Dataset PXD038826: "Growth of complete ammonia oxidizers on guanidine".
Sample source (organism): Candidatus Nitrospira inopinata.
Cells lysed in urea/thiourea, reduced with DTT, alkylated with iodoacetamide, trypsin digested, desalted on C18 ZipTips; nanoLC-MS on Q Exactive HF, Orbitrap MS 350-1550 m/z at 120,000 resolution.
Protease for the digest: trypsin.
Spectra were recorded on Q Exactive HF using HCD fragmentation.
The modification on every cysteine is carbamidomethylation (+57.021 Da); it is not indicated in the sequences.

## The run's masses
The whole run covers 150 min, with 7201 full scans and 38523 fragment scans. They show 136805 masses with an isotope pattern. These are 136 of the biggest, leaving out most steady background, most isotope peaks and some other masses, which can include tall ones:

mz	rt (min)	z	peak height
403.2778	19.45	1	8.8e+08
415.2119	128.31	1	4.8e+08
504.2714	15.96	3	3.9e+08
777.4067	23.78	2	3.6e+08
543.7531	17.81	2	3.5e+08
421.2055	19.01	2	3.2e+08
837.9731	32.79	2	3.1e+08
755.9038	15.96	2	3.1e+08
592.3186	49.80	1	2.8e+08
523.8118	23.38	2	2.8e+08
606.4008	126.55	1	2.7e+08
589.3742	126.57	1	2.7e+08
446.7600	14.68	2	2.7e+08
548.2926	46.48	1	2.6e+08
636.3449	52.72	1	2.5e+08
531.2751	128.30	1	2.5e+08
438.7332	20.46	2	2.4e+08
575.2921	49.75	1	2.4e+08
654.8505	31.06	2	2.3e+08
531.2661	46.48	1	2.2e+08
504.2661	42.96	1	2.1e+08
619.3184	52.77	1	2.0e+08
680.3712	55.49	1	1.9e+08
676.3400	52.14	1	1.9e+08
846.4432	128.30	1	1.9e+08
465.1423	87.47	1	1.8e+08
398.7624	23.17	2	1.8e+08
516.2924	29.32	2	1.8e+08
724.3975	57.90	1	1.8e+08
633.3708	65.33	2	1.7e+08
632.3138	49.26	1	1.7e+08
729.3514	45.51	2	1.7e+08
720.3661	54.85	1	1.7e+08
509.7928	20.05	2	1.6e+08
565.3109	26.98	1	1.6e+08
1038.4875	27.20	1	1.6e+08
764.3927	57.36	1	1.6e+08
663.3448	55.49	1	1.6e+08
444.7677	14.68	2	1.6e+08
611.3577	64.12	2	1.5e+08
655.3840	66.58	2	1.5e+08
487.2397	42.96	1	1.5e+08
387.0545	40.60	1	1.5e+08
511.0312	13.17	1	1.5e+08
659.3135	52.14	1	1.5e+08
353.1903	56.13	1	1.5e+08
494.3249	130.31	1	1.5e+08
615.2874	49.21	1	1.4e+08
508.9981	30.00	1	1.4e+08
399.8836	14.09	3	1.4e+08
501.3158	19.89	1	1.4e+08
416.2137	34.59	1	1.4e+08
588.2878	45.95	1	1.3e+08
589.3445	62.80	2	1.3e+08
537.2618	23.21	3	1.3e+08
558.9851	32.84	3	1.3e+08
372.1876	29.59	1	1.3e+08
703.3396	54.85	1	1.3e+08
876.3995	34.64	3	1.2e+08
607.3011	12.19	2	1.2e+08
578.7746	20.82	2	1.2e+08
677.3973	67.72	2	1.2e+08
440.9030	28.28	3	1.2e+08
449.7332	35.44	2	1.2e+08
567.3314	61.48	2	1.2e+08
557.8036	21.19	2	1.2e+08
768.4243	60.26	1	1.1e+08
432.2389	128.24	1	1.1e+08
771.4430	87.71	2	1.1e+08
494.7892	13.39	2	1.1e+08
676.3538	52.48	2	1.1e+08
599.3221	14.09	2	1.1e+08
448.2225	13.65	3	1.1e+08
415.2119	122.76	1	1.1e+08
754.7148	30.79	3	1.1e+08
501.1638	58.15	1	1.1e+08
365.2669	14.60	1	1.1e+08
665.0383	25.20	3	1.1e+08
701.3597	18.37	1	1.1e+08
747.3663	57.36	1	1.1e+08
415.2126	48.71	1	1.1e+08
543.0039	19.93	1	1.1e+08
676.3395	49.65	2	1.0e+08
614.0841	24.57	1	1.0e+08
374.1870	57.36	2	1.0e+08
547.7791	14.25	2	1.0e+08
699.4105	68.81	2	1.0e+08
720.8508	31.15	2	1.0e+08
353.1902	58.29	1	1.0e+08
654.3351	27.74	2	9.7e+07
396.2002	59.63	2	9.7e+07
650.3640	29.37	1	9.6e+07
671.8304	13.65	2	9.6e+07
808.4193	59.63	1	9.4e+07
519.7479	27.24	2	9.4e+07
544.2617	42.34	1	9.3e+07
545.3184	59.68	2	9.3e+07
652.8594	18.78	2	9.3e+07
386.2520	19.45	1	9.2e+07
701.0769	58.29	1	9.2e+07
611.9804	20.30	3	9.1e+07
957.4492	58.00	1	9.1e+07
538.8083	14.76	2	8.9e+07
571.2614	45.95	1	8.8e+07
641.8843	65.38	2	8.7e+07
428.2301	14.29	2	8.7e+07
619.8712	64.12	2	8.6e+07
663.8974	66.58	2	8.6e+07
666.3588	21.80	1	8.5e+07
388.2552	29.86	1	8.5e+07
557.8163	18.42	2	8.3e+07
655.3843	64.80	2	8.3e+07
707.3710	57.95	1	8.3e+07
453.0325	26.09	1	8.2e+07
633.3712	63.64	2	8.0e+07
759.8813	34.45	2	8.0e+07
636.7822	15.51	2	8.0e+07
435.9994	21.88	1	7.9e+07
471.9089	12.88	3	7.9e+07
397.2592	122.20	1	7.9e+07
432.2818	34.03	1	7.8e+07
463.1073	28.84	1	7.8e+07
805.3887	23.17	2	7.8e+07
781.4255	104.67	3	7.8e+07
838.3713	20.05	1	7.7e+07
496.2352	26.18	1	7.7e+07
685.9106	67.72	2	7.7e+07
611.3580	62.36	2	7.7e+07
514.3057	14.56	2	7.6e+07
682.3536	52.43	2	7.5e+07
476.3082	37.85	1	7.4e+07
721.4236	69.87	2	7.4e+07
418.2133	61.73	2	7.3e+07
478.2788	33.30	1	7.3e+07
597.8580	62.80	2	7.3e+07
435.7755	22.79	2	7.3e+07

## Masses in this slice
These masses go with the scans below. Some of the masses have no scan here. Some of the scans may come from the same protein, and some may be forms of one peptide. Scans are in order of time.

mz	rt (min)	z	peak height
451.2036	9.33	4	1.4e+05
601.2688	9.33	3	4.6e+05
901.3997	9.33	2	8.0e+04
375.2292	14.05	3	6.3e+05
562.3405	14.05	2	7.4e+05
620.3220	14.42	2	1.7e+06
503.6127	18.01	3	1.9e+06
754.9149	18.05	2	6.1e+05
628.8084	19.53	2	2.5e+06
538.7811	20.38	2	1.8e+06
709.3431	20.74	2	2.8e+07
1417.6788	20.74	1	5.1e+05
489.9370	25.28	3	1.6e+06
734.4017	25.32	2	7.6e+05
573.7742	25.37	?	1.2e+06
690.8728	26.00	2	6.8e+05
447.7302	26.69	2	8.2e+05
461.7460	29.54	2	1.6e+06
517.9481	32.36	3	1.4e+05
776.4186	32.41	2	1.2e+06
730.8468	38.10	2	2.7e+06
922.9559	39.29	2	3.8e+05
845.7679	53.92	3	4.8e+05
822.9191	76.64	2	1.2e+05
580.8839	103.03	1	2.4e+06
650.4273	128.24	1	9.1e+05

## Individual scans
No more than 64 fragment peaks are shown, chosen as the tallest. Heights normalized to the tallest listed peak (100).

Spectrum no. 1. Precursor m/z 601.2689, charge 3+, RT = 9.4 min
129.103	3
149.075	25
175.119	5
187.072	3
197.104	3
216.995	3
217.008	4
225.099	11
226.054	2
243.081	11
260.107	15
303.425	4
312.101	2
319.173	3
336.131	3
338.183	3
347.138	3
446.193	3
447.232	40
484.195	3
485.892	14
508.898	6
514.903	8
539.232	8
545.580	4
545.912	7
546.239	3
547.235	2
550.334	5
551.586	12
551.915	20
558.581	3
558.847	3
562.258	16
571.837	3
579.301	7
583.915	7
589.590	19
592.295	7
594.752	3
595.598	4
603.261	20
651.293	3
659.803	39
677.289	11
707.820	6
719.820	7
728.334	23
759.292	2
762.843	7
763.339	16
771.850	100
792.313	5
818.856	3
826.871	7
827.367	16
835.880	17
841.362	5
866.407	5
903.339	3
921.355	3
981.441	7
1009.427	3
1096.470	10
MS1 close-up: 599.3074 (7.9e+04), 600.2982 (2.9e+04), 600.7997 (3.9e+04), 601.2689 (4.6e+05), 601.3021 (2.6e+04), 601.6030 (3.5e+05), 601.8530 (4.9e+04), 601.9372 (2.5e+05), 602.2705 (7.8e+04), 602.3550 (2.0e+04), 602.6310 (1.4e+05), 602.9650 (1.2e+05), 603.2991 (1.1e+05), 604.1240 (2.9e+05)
Likeliest peptide: MQSHLQREDDDSRGQ (prob. 99%)
From: Methylthioribose-1-phosphate isomerase (mtnA, A0A0S4KY30, Candidatus Nitrospira)
Annotated peaks: 447.232 -> y4+, 562.258 -> y5+, 677.289 -> y6+, 792.313 -> y7+, 921.355 -> y8+, 539.232 -> y9++, 603.261 -> y10++, 659.803 -> y11++, 728.334 -> y12++, 485.892 -> y12+++, 771.850 -> y13++, 514.903 -> y13+++, 835.880 -> y14++, 260.107 -> b2+, 347.138 -> b3+, 484.195 -> b4+, 187.072 -> y2-NH3+, 903.339 -> y8-H2O+, 594.752 -> y10-NH3++, 651.293 -> y11-NH3++, 719.820 -> y12-NH3++, 762.843 -> y13-H2O++, 763.339 -> y13-NH3++, 826.871 -> y14-H2O++, 827.367 -> y14-NH3++, 243.081 -> b2-NH3+, 595.598 -> parent-NH3+++, 197.104 -> int. SH-CO, 225.099 -> int. SH, 338.183 -> int. SHL

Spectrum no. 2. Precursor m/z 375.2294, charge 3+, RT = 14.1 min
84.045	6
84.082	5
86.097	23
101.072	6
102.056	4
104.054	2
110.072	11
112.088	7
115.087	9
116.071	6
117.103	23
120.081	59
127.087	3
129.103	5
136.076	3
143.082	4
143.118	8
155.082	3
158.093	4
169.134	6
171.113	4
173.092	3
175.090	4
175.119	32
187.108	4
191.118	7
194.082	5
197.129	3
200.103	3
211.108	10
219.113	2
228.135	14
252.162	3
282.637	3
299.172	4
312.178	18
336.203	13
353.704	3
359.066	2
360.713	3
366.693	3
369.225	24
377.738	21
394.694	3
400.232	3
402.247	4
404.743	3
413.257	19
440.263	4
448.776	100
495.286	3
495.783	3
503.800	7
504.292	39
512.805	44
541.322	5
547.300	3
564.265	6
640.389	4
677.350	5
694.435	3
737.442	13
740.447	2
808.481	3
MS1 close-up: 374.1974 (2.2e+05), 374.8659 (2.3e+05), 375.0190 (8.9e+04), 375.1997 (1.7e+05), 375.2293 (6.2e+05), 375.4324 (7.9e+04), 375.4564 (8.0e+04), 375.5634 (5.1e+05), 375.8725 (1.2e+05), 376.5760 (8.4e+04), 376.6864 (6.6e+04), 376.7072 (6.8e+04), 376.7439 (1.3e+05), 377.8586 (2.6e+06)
Likeliest peptide: VQAAPVRLNR (prob. 99%)
From: Arginine biosynthesis bifunctional protein ArgJ (argJ, A0A0S4KVR0, Candidatus Nitrospira)
Annotated peaks: 175.119 -> y1+, 402.247 -> y3+, 377.738 -> y6++, 413.257 -> y7++, 448.776 -> y8++, 512.805 -> y9++, 228.135 -> b2+, 299.172 -> b3+, 158.093 -> y1-NH3+, 541.322 -> y4-NH3+, 640.389 -> y5-NH3+, 737.442 -> y6-NH3+, 808.481 -> y7-NH3+, 404.743 -> y7-NH3++, 440.263 -> y8-NH3++, 504.292 -> y9-NH3++, 211.108 -> b2-NH3+, 369.225 -> parent-H2O+++, 115.087 -> int. AA-CO, 143.082 -> int. AA, 169.134 -> int. PV-CO, 197.129 -> int. PV, 200.103 -> int. QA, 84.045 -> immonium Q-NH3, 86.097 -> immonium L/I, 101.072 -> immonium Q, 112.088 -> immonium R-NH3

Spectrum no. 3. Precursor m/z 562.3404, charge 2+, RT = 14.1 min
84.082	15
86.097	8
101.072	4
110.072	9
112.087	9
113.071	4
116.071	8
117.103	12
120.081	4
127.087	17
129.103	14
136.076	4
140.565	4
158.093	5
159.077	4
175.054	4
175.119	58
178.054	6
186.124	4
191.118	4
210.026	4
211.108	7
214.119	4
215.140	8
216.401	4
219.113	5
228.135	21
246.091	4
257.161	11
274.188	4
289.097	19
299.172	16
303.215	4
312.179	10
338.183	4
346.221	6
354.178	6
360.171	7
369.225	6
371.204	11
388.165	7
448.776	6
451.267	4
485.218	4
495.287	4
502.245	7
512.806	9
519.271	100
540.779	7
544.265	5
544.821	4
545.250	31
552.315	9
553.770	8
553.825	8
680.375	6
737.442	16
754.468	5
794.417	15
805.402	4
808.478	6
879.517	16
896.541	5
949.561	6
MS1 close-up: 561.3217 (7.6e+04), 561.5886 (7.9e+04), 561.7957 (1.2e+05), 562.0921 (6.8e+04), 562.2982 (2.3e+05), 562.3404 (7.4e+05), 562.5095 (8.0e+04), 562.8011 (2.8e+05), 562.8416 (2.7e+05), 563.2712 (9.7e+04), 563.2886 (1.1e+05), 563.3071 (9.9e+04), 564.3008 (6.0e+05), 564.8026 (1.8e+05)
Same neutral mass as scan 2, in a different charge state and at about the same time. The peaks in common include scan 2's b2+, b3+, y1+, y8++ and y9++.
Likeliest peptide: VQAAPVRLNR (prob. 98%)
From: Arginine biosynthesis bifunctional protein ArgJ (argJ, A0A0S4KVR0, Candidatus Nitrospira)
Annotated peaks: 175.119 -> y1+, 754.468 -> y6+, 896.541 -> y8+, 448.776 -> y8++, 512.806 -> y9++, 228.135 -> b2+, 299.172 -> b3+, 949.561 -> b9+, 158.093 -> y1-NH3+, 737.442 -> y6-NH3+, 369.225 -> y6-NH3++, 808.478 -> y7-NH3+, 879.517 -> y8-NH3+, 211.108 -> b2-NH3+, 553.825 -> parent-NH3++, 86.097 -> immonium L/I, 101.072 -> immonium Q, 112.087 -> immonium R-NH3

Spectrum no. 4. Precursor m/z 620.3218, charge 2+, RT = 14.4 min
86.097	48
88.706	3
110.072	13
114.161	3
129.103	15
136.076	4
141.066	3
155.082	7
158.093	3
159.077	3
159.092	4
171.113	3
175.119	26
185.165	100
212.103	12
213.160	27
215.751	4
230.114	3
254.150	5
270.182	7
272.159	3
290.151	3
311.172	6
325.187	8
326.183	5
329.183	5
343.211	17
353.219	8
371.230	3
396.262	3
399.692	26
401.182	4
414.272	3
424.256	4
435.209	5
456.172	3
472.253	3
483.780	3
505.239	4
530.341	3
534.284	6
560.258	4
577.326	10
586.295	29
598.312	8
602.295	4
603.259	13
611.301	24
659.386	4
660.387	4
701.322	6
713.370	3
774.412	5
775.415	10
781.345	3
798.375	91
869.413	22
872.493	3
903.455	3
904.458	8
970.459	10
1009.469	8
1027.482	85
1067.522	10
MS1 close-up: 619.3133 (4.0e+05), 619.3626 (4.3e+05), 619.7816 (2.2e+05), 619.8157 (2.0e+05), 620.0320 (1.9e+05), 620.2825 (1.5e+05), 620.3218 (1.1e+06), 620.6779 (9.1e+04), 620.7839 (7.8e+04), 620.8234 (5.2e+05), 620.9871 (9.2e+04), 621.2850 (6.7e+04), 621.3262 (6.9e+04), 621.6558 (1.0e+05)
Likeliest peptide: VIGTAPDNEPAR (prob. 99%)
From: Uncharacterized protein (NITINOP_2454, A0A0S4L0A2, Candidatus Nitrospira)
Annotated peaks: 175.119 -> y1+, 343.211 -> y3+, 472.253 -> y4+, 586.295 -> y5+, 701.322 -> y6+, 798.375 -> y7+, 399.692 -> y7++, 869.413 -> y8+, 435.209 -> y8++, 970.459 -> y9+, 1027.482 -> y10+, 213.160 -> b2+, 270.182 -> b3+, 371.230 -> b4+, 158.093 -> y1-NH3+, 326.183 -> y3-NH3+, 781.345 -> y7-NH3+, 1009.469 -> y10-H2O+, 505.239 -> y10-H2O++, 353.219 -> b4-H2O+, 424.256 -> b5-H2O+, 185.165 -> a2+, 141.066 -> int. GT-H2O, 159.077 -> int. GT, 171.113 -> int. IG, 212.103 -> int. GTA-H2O, 230.114 -> int. GTA, 254.150 -> int. IGT-H2O, 272.159 -> int. IGT, 456.172 -> int. PDNE, 86.097 -> immonium L/I

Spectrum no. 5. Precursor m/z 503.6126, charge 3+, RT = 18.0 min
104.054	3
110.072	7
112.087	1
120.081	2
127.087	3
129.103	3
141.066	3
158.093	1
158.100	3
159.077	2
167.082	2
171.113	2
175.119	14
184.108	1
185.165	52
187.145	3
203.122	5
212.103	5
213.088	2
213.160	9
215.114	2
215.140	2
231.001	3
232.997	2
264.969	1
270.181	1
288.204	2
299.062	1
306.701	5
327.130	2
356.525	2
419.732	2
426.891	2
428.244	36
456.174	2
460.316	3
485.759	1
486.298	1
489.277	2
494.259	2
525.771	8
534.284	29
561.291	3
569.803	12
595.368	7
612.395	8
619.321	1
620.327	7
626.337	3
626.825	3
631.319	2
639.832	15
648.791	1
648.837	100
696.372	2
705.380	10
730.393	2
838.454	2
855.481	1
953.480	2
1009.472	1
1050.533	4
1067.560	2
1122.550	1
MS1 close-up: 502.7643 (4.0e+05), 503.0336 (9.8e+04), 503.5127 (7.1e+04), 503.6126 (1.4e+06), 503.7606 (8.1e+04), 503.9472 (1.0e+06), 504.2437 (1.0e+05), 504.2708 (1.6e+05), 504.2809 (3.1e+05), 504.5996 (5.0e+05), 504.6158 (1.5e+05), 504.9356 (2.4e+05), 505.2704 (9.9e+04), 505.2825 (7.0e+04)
Compared with scan 4, the neutral mass is about 269.19 Da heavier. The peaks in common include scan 4's b2+, b3+ and y1+. Moved by the same mass, divided by the ion's charge: scan 4's y3+ to 612.395 (y5+ here), y5+ to 855.481 (y7+ here), y7+ to 1067.560 (y9+ here), y7++ to 534.284 (y9++ here), y8++ to 569.803 (y10++ here).
Likeliest peptide: VIGTAPDNEPARLR (prob. 99%)
From: Uncharacterized protein (NITINOP_2454, A0A0S4L0A2, Candidatus Nitrospira)
Annotated peaks: 175.119 -> y1+, 288.204 -> y2+, 612.395 -> y5+, 306.701 -> y5++, 855.481 -> y7+, 428.244 -> y7++, 485.759 -> y8++, 1067.560 -> y9+, 534.284 -> y9++, 569.803 -> y10++, 620.327 -> y11++, 648.837 -> y12++, 705.380 -> y13++, 213.160 -> b2+, 270.181 -> b3+, 158.093 -> y1-NH3+, 595.368 -> y5-NH3+, 838.454 -> y7-NH3+, 419.732 -> y7-NH3++, 953.480 -> y8-NH3+, 1050.533 -> y9-NH3+, 525.771 -> y9-NH3++, 561.291 -> y10-NH3++, 639.832 -> y12-H2O++, 696.372 -> y13-H2O++, 185.165 -> a2+, 141.066 -> int. GT-H2O, 159.077 -> int. GT, 171.113 -> int. IG, 213.088 -> int. PD, 327.130 -> int. PDN, 456.174 -> int. PDNE, 112.087 -> immonium R-NH3

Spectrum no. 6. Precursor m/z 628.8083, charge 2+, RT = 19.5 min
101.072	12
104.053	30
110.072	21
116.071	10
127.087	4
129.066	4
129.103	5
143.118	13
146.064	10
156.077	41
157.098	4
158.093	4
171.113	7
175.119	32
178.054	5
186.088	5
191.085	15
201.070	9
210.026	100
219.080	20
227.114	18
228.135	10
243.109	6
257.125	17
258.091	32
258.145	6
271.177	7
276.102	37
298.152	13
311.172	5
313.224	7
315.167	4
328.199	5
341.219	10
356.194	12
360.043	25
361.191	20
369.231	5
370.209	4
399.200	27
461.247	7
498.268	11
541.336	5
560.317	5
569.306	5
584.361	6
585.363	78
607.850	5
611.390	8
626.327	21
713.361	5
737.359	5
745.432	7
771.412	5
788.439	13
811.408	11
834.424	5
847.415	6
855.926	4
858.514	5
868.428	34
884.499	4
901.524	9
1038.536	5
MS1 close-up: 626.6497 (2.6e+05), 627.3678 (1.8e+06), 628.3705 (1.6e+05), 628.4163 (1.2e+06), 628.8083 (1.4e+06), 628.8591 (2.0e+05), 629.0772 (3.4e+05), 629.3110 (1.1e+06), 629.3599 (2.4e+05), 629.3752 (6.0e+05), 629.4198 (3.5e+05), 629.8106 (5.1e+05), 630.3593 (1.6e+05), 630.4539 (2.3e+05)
Likeliest peptide: MSGLGGQGAVTAAH (prob. 99%)
From: Pyruvate:ferredoxin oxidoreductase, gamma subunit (porC, A0A0S4KW02, Candidatus Nitrospira)
Annotated peaks: 156.077 -> y1+, 227.114 -> y2+, 298.152 -> y3+, 399.200 -> y4+, 498.268 -> y5+, 569.306 -> y6+, 626.327 -> y7+, 811.408 -> y9+, 868.428 -> y10+, 1038.536 -> y12+, 219.080 -> b2+, 276.102 -> b3+, 737.359 -> y8-NH3+, 201.070 -> b2-H2O+, 258.091 -> b3-H2O+, 191.085 -> a2+, 228.135 -> int. GLG, 243.109 -> int. GGQ, 257.125 -> int. QGA, 258.145 -> int. SGL, 315.167 -> int. SGLG, 356.194 -> int. LGGQ, 101.072 -> immonium Q, 104.053 -> immonium M, 110.072 -> immonium H

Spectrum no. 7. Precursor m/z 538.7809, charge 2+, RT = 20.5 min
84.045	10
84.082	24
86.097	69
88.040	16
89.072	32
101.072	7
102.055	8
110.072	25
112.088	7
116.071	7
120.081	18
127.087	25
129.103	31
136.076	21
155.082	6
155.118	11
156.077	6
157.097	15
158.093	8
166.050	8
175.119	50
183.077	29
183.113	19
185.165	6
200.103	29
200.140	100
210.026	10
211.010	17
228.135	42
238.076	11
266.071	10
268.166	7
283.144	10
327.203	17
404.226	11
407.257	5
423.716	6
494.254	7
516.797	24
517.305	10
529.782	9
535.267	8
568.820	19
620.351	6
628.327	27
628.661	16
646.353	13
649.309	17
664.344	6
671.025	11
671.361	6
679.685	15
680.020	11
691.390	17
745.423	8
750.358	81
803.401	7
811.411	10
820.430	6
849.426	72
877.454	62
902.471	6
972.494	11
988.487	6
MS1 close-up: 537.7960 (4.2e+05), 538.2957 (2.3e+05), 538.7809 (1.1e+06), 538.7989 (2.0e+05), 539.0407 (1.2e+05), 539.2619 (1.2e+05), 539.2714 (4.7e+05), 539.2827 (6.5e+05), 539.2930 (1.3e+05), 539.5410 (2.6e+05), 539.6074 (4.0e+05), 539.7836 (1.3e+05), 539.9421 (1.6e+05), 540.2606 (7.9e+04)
Likeliest peptide: NLVTNCSLR (prob. 99%)
From: Uncharacterized protein (NITINOP_2834, A0A0S4KX90, Candidatus Nitrospira)
Annotated peaks: 175.119 -> y1+, 535.267 -> y4+, 649.309 -> y5+, 750.358 -> y6+, 849.426 -> y7+, 228.135 -> b2+, 327.203 -> b3+, 158.093 -> y1-NH3+, 200.140 -> a2+, 86.097 -> immonium L/I, 112.088 -> immonium R-NH3

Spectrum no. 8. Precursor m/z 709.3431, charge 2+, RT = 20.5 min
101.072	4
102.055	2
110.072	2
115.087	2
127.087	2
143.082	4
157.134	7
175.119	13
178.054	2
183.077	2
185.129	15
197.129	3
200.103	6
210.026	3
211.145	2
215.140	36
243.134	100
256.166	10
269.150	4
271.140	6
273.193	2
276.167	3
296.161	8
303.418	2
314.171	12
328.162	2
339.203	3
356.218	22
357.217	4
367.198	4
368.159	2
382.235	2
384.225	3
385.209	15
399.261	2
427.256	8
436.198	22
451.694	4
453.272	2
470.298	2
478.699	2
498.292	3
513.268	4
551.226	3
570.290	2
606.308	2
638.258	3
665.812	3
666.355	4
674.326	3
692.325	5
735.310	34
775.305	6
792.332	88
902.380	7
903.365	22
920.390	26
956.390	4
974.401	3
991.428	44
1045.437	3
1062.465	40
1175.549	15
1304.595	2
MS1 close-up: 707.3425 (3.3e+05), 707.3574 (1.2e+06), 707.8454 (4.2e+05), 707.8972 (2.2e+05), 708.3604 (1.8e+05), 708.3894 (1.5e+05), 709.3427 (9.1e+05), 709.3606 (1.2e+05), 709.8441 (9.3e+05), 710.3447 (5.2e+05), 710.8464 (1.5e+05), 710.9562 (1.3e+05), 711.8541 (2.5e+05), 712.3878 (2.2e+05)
Likeliest peptide: IEIAAQGPSDCTR (prob. 99%)
From: Uncharacterized protein (NITINOP_2915, A0A0S4KVQ3, Candidatus Nitrospira)
Annotated peaks: 175.119 -> y1+, 276.167 -> y2+, 436.198 -> y3+, 551.226 -> y4+, 638.258 -> y5+, 735.310 -> y6+, 368.159 -> y6++, 792.332 -> y7+, 920.390 -> y8+, 991.428 -> y9+, 1062.465 -> y10+, 1175.549 -> y11+, 1304.595 -> y12+, 243.134 -> b2+, 356.218 -> b3+, 427.256 -> b4+, 498.292 -> b5+, 775.305 -> y7-NH3+, 902.380 -> y8-H2O+, 903.365 -> y8-NH3+, 451.694 -> y8-H2O++, 974.401 -> y9-NH3+, 1045.437 -> y10-NH3+, 215.140 -> a2+, 399.261 -> a4+, 470.298 -> a5+, 115.087 -> int. AA-CO, 143.082 -> int. AA, 157.134 -> int. IA-CO, 185.129 -> int. IA, 200.103 -> int. AQ, 256.166 -> int. IAA, 271.140 -> int. AAQ, 296.161 -> int. EIA-H2O, 314.171 -> int. EIA, 328.162 -> int. AAQG, 384.225 -> int. IAAQ, 385.209 -> int. EIAA, 101.072 -> immonium Q, 102.055 -> immonium E

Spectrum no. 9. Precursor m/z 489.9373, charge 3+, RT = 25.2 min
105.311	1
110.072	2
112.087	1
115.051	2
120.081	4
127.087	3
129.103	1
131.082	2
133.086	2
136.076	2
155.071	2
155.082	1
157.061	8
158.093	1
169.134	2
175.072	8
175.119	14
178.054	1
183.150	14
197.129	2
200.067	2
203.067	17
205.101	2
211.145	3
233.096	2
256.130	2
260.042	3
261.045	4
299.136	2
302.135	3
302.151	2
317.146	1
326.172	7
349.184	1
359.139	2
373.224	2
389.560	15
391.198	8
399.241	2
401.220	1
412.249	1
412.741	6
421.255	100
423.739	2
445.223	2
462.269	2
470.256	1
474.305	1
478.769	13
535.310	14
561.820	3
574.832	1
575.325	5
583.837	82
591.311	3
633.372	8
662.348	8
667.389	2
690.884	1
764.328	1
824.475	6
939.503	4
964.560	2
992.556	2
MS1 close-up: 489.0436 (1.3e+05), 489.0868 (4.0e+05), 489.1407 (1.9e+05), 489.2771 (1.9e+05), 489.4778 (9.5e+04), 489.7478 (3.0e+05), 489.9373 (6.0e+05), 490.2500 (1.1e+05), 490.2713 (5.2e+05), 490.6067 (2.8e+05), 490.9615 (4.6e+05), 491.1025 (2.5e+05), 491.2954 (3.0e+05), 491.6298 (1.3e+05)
Likeliest peptide: SDVPIDPNRVTVR (prob. 99%)
From: Arginine biosynthesis bifunctional protein ArgJ (argJ, A0A0S4KVR0, Candidatus Nitrospira)
Annotated peaks: 175.119 -> y1+, 474.305 -> y4+, 421.255 -> y7++, 478.769 -> y8++, 535.310 -> y9++, 583.837 -> y10++, 389.560 -> y10+++, 633.372 -> y11++, 690.884 -> y12++, 203.067 -> b2+, 302.135 -> b3+, 158.093 -> y1-NH3+, 824.475 -> y7-NH3+, 412.249 -> y7-H2O++, 412.741 -> y7-NH3++, 939.503 -> y8-NH3+, 470.256 -> y8-NH3++, 574.832 -> y10-H2O++, 575.325 -> y10-NH3++, 175.072 -> a2+, 169.134 -> int. VP-CO, 183.150 -> int. PI-CO, 197.129 -> int. VP, 211.145 -> int. PI, 326.172 -> int. PID, 667.389 -> int. PNRVTV, 112.087 -> immonium R-NH3

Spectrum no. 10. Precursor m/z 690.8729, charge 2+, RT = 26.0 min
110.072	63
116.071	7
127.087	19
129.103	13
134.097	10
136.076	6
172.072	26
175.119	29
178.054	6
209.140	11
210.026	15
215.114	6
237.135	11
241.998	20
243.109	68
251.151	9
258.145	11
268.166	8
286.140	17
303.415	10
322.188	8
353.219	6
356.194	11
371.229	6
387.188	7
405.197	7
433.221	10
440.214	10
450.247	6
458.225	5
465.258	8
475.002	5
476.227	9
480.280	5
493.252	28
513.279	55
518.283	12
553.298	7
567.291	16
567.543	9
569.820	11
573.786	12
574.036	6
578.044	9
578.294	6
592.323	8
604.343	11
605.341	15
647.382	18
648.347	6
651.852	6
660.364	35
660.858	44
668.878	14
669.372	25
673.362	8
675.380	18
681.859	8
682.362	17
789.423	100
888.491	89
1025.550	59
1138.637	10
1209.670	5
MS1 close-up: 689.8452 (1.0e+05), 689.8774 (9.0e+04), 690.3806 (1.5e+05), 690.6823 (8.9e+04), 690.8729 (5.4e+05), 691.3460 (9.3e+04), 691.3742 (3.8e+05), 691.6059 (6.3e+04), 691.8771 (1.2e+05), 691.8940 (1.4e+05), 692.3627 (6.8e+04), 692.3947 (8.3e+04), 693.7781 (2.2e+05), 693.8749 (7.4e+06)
Likeliest peptide: (carb)-QALHVNASSAIAR (prob. 90%)
From: Uncharacterized protein (NITINOP_2454, A0A0S4L0A2, Candidatus Nitrospira)
Annotated peaks: 175.119 -> y1+, 604.343 -> y6+, 675.380 -> y7+, 789.423 -> y8+, 888.491 -> y9+, 1025.550 -> y10+, 513.279 -> y10++, 1138.637 -> y11+, 569.820 -> y11++, 1209.670 -> y12+, 605.341 -> y12++, 172.072 -> b1+, 243.109 -> b2+, 356.194 -> b3+, 493.252 -> b4+, 592.323 -> b5+, 215.114 -> a2+, 465.258 -> a4+, 682.362 -> parent-NH3++, 209.140 -> int. HV-CO, 237.135 -> int. HV, 251.151 -> int. LH, 322.188 -> int. ALH, 110.072 -> immonium H

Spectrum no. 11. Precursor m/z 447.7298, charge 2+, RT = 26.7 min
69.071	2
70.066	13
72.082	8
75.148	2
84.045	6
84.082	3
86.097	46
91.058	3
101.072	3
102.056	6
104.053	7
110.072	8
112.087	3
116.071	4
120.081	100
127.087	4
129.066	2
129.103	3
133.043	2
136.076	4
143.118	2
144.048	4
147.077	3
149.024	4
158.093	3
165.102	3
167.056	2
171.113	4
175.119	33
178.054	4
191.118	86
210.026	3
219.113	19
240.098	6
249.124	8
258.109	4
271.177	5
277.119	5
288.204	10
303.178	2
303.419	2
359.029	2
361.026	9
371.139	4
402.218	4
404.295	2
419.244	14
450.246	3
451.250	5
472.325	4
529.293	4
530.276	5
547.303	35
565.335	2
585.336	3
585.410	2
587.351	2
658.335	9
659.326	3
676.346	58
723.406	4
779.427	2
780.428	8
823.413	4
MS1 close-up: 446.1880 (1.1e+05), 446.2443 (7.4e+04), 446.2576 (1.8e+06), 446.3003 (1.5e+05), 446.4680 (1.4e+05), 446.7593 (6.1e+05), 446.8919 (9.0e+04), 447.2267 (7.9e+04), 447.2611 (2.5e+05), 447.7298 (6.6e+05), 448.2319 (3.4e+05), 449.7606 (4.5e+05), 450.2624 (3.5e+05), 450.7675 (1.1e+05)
Likeliest peptide: AFEQMLR (prob. 99%)
From: Arginine biosynthesis bifunctional protein ArgJ (argJ, A0A0S4KVR0, Candidatus Nitrospira)
Annotated peaks: 175.119 -> y1+, 288.204 -> y2+, 419.244 -> y3+, 547.303 -> y4+, 676.346 -> y5+, 823.413 -> y6+, 219.113 -> b2+, 158.093 -> y1-NH3+, 271.177 -> y2-NH3+, 402.218 -> y3-NH3+, 529.293 -> y4-H2O+, 530.276 -> y4-NH3+, 658.335 -> y5-H2O+, 191.118 -> a2+, 240.098 -> int. EQ-H2O, 249.124 -> int. FE-CO, 258.109 -> int. EQ, 277.119 -> int. FE, 84.045 -> immonium E-H2O, 86.097 -> immonium L/I, 101.072 -> immonium Q, 102.056 -> immonium E, 104.053 -> immonium M, 112.087 -> immonium R-NH3, 120.081 -> immonium F

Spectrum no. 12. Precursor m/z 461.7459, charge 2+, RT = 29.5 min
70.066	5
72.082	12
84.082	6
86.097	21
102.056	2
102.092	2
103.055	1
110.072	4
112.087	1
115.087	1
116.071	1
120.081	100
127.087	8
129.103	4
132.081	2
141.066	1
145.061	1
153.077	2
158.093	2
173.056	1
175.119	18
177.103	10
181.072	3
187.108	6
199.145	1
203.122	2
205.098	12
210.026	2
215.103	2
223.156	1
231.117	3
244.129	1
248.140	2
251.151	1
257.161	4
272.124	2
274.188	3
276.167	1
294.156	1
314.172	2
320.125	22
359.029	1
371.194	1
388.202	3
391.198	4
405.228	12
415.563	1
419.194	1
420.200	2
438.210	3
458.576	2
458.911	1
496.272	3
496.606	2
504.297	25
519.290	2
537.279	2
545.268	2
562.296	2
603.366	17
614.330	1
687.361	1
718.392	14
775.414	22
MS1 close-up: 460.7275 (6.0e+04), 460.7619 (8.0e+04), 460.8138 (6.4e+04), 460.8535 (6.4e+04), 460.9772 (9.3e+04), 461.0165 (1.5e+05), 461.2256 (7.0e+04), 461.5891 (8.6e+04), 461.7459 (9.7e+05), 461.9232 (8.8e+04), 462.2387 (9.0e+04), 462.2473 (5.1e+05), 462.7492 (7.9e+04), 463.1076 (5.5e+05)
Likeliest peptide: FGDVVMVR (prob. 99%)
From: Arginine biosynthesis bifunctional protein ArgJ (argJ, A0A0S4KVR0, Candidatus Nitrospira)
Annotated peaks: 175.119 -> y1+, 274.188 -> y2+, 405.228 -> y3+, 504.297 -> y4+, 603.366 -> y5+, 718.392 -> y6+, 775.414 -> y7+, 205.098 -> b2+, 320.125 -> b3+, 419.194 -> b4+, 158.093 -> y1-NH3+, 257.161 -> y2-NH3+, 388.202 -> y3-NH3+, 177.103 -> a2+, 391.198 -> a4+, 145.061 -> int. GD-CO, 173.056 -> int. GD, 187.108 -> int. DV-CO, 199.145 -> int. VV, 203.122 -> int. VM-CO, 215.103 -> int. DV, 231.117 -> int. VM, 272.124 -> int. GDV, 314.172 -> int. DVV, 371.194 -> int. GDVV, 72.082 -> immonium V, 112.087 -> immonium R-NH3, 120.081 -> immonium F

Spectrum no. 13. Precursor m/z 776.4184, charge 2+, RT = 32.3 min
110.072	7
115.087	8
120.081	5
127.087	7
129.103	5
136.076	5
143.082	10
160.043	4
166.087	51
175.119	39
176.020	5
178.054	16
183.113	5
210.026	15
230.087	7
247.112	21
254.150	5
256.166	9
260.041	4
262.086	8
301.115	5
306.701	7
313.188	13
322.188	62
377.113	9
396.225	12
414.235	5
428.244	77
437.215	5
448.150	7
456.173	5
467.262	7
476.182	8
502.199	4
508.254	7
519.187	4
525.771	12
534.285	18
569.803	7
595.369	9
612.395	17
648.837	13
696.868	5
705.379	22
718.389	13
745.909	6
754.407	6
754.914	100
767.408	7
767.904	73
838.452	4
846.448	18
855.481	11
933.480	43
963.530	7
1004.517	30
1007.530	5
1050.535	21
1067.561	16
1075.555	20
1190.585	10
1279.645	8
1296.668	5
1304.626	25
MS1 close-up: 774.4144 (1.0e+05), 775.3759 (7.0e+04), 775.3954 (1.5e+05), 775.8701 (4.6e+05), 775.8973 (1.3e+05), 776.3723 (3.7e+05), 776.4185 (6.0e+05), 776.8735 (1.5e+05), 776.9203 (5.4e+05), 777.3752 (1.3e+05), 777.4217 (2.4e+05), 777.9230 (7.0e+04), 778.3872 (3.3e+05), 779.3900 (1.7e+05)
Compared with scan 5, this peptide measures about 43.01 Da heavier. The peaks in common include that scan's y5+, y7+, y7++, y9+, y9++, y10++, y12++ and y13++. Moved by the same mass: scan 5's b2+ to 256.166, b3+ to 313.188.
Likeliest peptide: (carb)-VIGTAPDNEPARLR (prob. 90%)
From: Uncharacterized protein (NITINOP_2454, A0A0S4L0A2, Candidatus Nitrospira)
Annotated peaks: 175.119 -> y1+, 612.395 -> y5+, 855.481 -> y7+, 428.244 -> y7++, 1067.561 -> y9+, 534.285 -> y9++, 569.803 -> y10++, 1296.668 -> y12+, 648.837 -> y12++, 705.379 -> y13++, 143.082 -> b1+, 256.166 -> b2+, 313.188 -> b3+, 414.235 -> b4+, 595.369 -> y5-NH3+, 838.452 -> y7-NH3+, 1050.535 -> y9-NH3+, 525.771 -> y9-NH3++, 1279.645 -> y12-NH3+, 696.868 -> y13-NH3++, 396.225 -> b4-H2O+, 467.262 -> b5-H2O+, 115.087 -> a1+, 767.408 -> parent-H2O++, 767.904 -> parent-NH3++, 456.173 -> int. PDNE

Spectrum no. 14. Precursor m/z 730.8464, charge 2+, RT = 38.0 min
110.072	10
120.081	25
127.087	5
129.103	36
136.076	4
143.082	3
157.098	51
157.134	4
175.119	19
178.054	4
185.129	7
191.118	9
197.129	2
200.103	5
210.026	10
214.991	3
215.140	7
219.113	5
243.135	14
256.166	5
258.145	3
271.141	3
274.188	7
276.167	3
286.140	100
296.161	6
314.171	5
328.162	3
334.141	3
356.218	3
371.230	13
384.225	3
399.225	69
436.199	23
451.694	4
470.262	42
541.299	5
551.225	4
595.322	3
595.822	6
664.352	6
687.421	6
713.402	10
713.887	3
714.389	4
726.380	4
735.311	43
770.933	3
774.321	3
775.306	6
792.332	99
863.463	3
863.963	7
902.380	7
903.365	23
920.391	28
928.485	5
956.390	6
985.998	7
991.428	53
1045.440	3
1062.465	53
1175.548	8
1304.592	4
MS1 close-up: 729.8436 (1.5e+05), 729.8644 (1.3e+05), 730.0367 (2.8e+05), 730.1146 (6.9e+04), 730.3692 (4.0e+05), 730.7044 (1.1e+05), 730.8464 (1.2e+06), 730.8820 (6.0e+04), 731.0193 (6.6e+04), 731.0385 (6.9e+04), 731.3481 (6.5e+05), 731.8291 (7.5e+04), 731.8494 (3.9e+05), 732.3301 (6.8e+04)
Compared with scan 8, this peptide measures about 43.01 Da heavier. The peaks in common include that scan's y4+, y6+, y7+, y8+, y9+, y10+, y11+ and y12+. Moved by the same mass: that scan's b2+ to 286.140, b3+ to 399.225, b4+ to 470.262, b5+ to 541.299.
Likeliest peptide: (carb)-IEIAAQGPSDCTR (prob. 90%)
From: Uncharacterized protein (NITINOP_2915, A0A0S4KVQ3, Candidatus Nitrospira)
Annotated peaks: 175.119 -> y1+, 276.167 -> y2+, 436.199 -> y3+, 551.225 -> y4+, 735.311 -> y6+, 792.332 -> y7+, 920.391 -> y8+, 991.428 -> y9+, 1062.465 -> y10+, 1175.548 -> y11+, 1304.592 -> y12+, 157.098 -> b1+, 286.140 -> b2+, 399.225 -> b3+, 470.262 -> b4+, 541.299 -> b5+, 726.380 -> b7+, 774.321 -> y7-H2O+, 775.306 -> y7-NH3+, 902.380 -> y8-H2O+, 903.365 -> y8-NH3+, 451.694 -> y8-H2O++, 1045.440 -> y10-NH3+, 129.103 -> a1+, 258.145 -> a2+, 371.230 -> a3+, 143.082 -> int. AA, 157.134 -> int. IA-CO, 185.129 -> int. IA, 200.103 -> int. AQ, 215.140 -> int. EI-CO, 243.135 -> int. EI, 256.166 -> int. IAA, 271.141 -> int. AAQ, 296.161 -> int. EIA-H2O, 314.171 -> int. EIA, 328.162 -> int. AAQG, 384.225 -> int. IAAQ

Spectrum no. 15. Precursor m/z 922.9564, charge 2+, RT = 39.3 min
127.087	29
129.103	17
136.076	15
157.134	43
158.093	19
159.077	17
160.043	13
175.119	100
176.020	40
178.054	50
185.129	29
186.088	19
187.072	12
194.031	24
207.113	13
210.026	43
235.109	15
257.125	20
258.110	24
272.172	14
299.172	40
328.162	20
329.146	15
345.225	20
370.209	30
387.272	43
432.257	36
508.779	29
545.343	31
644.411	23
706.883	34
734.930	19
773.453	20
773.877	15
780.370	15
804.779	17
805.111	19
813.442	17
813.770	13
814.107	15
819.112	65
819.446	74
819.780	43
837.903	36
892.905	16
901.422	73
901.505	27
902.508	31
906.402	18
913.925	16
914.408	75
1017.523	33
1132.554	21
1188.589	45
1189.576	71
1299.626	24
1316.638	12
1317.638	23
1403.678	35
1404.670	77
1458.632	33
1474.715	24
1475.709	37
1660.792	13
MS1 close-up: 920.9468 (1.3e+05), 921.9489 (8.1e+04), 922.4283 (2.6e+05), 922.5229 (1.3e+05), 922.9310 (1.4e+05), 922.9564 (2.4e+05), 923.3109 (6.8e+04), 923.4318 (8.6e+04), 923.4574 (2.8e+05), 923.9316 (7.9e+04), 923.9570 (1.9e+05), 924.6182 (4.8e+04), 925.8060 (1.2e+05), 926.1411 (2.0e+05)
Likeliest peptide: AYFFANDRASAEDVLR (prob. 75%); or anything else (prob. 25%)
From: Uncharacterized protein (NITINOP_2454, A0A0S4L0A2, Candidatus Nitrospira), if the peptide is right
Annotated peaks: 175.119 -> y1+, 387.272 -> y3+, 508.779 -> y9++, 235.109 -> b2+, 1458.632 -> b13+, 158.093 -> y1-NH3+, 1299.626 -> y12-NH3+, 207.113 -> a2+, 136.076 -> immonium Y

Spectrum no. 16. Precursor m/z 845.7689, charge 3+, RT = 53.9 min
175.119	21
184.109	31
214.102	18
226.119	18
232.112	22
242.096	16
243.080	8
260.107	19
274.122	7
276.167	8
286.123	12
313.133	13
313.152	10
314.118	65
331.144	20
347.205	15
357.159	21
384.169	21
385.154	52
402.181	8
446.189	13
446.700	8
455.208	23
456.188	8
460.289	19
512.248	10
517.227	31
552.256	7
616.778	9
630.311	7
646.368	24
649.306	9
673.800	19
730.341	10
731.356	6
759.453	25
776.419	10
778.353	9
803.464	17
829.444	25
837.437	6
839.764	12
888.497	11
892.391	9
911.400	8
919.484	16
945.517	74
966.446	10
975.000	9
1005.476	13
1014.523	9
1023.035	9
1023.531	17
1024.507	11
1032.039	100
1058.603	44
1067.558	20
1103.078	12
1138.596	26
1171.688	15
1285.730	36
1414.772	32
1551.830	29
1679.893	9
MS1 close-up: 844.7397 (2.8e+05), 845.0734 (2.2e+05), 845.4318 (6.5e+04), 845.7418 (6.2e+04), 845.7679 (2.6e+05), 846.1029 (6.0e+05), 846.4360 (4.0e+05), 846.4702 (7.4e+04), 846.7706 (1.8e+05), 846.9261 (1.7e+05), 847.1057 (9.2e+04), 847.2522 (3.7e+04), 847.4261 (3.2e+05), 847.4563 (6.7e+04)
Likeliest peptide: QMAAAPQSAQHENLLGELWLATR (prob. 99%)
From: Uncharacterized protein (NITINOP_2454, A0A0S4L0A2, Candidatus Nitrospira)
Annotated peaks: 175.119 -> y1+, 276.167 -> y2+, 347.205 -> y3+, 460.289 -> y4+, 646.368 -> y5+, 759.453 -> y6+, 888.497 -> y7+, 945.517 -> y8+, 1058.603 -> y9+, 1171.688 -> y10+, 1285.730 -> y11+, 1414.772 -> y12+, 1551.830 -> y13+, 776.419 -> y13++, 1679.893 -> y14+, 919.484 -> y16++, 1032.039 -> y18++, 1067.558 -> y19++, 1103.078 -> y20++, 1138.596 -> y21++, 260.107 -> b2+, 331.144 -> b3+, 402.181 -> b4+, 975.000 -> y17-NH3++, 1023.035 -> y18-H2O++, 1023.531 -> y18-NH3++, 242.096 -> b2-H2O+, 243.080 -> b2-NH3+, 313.133 -> b3-H2O+, 314.118 -> b3-NH3+, 384.169 -> b4-H2O+, 385.154 -> b4-NH3+, 455.208 -> b5-H2O+, 456.188 -> b5-NH3+, 552.256 -> b6-H2O+, 966.446 -> b10-H2O+, 616.778 -> b12-H2O++, 673.800 -> b13-H2O++, 730.341 -> b14-H2O++, 232.112 -> a2+, 839.764 -> parent-H2O+++, 226.119 -> int. PQ, 274.122 -> int. MAA, 313.152 -> int. PQS, 512.248 -> int. PQSAQ, 649.306 -> int. PQSAQH

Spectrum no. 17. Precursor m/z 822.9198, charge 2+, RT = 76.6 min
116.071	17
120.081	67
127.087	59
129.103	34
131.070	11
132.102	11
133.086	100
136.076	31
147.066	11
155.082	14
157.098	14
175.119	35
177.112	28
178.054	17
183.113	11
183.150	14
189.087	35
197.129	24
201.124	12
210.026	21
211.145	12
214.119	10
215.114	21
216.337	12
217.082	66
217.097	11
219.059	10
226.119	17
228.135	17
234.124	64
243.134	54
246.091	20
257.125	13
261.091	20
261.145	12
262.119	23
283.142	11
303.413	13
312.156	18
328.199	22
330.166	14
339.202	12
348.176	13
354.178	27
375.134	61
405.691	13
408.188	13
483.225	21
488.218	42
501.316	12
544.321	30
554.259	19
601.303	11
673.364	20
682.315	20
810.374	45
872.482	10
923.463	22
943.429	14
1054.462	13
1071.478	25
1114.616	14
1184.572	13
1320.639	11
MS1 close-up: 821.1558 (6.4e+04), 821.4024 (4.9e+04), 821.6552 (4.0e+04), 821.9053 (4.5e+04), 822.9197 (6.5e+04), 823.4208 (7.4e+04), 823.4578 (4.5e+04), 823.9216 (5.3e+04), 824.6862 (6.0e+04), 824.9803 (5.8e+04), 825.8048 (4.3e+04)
Likeliest peptide: NFPGAQEAQQILSEL (prob. 90%)
From: Uncharacterized protein (NITINOP_2454, A0A0S4L0A2, Candidatus Nitrospira)
Annotated peaks: 132.102 -> y1+, 261.145 -> y2+, 348.176 -> y3+, 262.119 -> b2+, 943.429 -> b9+, 1071.478 -> b10+, 1184.572 -> b11+, 243.134 -> y2-H2O+, 330.166 -> y3-H2O+, 1054.462 -> b10-NH3+, 234.124 -> a2+, 226.119 -> int. PGA, 257.125 -> int. GAQ, 354.178 -> int. PGAQ, 483.225 -> int. PGAQE, 554.259 -> int. PGAQEA, 120.081 -> immonium F

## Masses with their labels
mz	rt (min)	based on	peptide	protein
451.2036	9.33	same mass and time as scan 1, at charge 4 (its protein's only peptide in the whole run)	MQSHLQREDDDSRGQ	mtnA (rests on one peptide)
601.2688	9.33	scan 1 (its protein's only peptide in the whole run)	MQSHLQREDDDSRGQ	mtnA (rests on one peptide)
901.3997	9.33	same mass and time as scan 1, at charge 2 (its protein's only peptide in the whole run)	MQSHLQREDDDSRGQ	mtnA (rests on one peptide)
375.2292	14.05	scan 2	VQAAPVRLNR	argJ
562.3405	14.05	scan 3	VQAAPVRLNR	argJ
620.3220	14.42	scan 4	VIGTAPDNEPAR	Uncharacterized protein (A0A0S4L0A2)
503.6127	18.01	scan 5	VIGTAPDNEPARLR	Uncharacterized protein (A0A0S4L0A2)
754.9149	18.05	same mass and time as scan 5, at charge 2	VIGTAPDNEPARLR	Uncharacterized protein (A0A0S4L0A2)
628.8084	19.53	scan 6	MSGLGGQGAVTAAH	porC
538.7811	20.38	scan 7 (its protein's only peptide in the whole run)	NLVTNCSLR	Uncharacterized protein (A0A0S4KX90) (rests on one peptide)
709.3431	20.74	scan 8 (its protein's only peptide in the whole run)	IEIAAQGPSDCTR	Uncharacterized protein (A0A0S4KVQ3) (rests on one peptide)
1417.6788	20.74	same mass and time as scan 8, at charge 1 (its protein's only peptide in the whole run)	IEIAAQGPSDCTR	Uncharacterized protein (A0A0S4KVQ3) (rests on one peptide)
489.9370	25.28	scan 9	SDVPIDPNRVTVR	argJ
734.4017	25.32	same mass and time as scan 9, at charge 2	SDVPIDPNRVTVR	argJ
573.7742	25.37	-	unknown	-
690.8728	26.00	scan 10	(carb)-QALHVNASSAIAR	Uncharacterized protein (A0A0S4L0A2)
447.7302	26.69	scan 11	AFEQMLR	argJ
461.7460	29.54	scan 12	FGDVVMVR	argJ
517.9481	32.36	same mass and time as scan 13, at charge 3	(carb)-VIGTAPDNEPARLR	Uncharacterized protein (A0A0S4L0A2)
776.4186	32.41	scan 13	(carb)-VIGTAPDNEPARLR	Uncharacterized protein (A0A0S4L0A2)
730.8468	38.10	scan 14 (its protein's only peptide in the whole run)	(carb)-IEIAAQGPSDCTR	Uncharacterized protein (A0A0S4KVQ3) (rests on one peptide)
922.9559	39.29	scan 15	AYFFANDRASAEDVLR (uncertain)	Uncharacterized protein (A0A0S4L0A2), if the peptide is right
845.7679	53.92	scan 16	QMAAAPQSAQHENLLGELWLATR	Uncharacterized protein (A0A0S4L0A2)
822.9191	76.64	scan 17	NFPGAQEAQQILSEL	Uncharacterized protein (A0A0S4L0A2)
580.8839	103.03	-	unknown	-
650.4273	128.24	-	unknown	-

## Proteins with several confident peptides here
- Scans 2, 3, 9, 11 and 12: 4 peptides of Arginine biosynthesis bifunctional protein ArgJ (argJ, A0A0S4KVR0, Candidatus Nitrospira). These scans cover residues 67-76, 268-274 and 342-362 of its 417 residues.
- Scans 4, 5, 10, 13, 16 and 17: 5 peptides of Uncharacterized protein (NITINOP_2454, A0A0S4L0A2, Candidatus Nitrospira). These scans cover residues 230-243, 297-309, 536-558 and 747-761 of its 761 residues. Scan 15 may belong here too.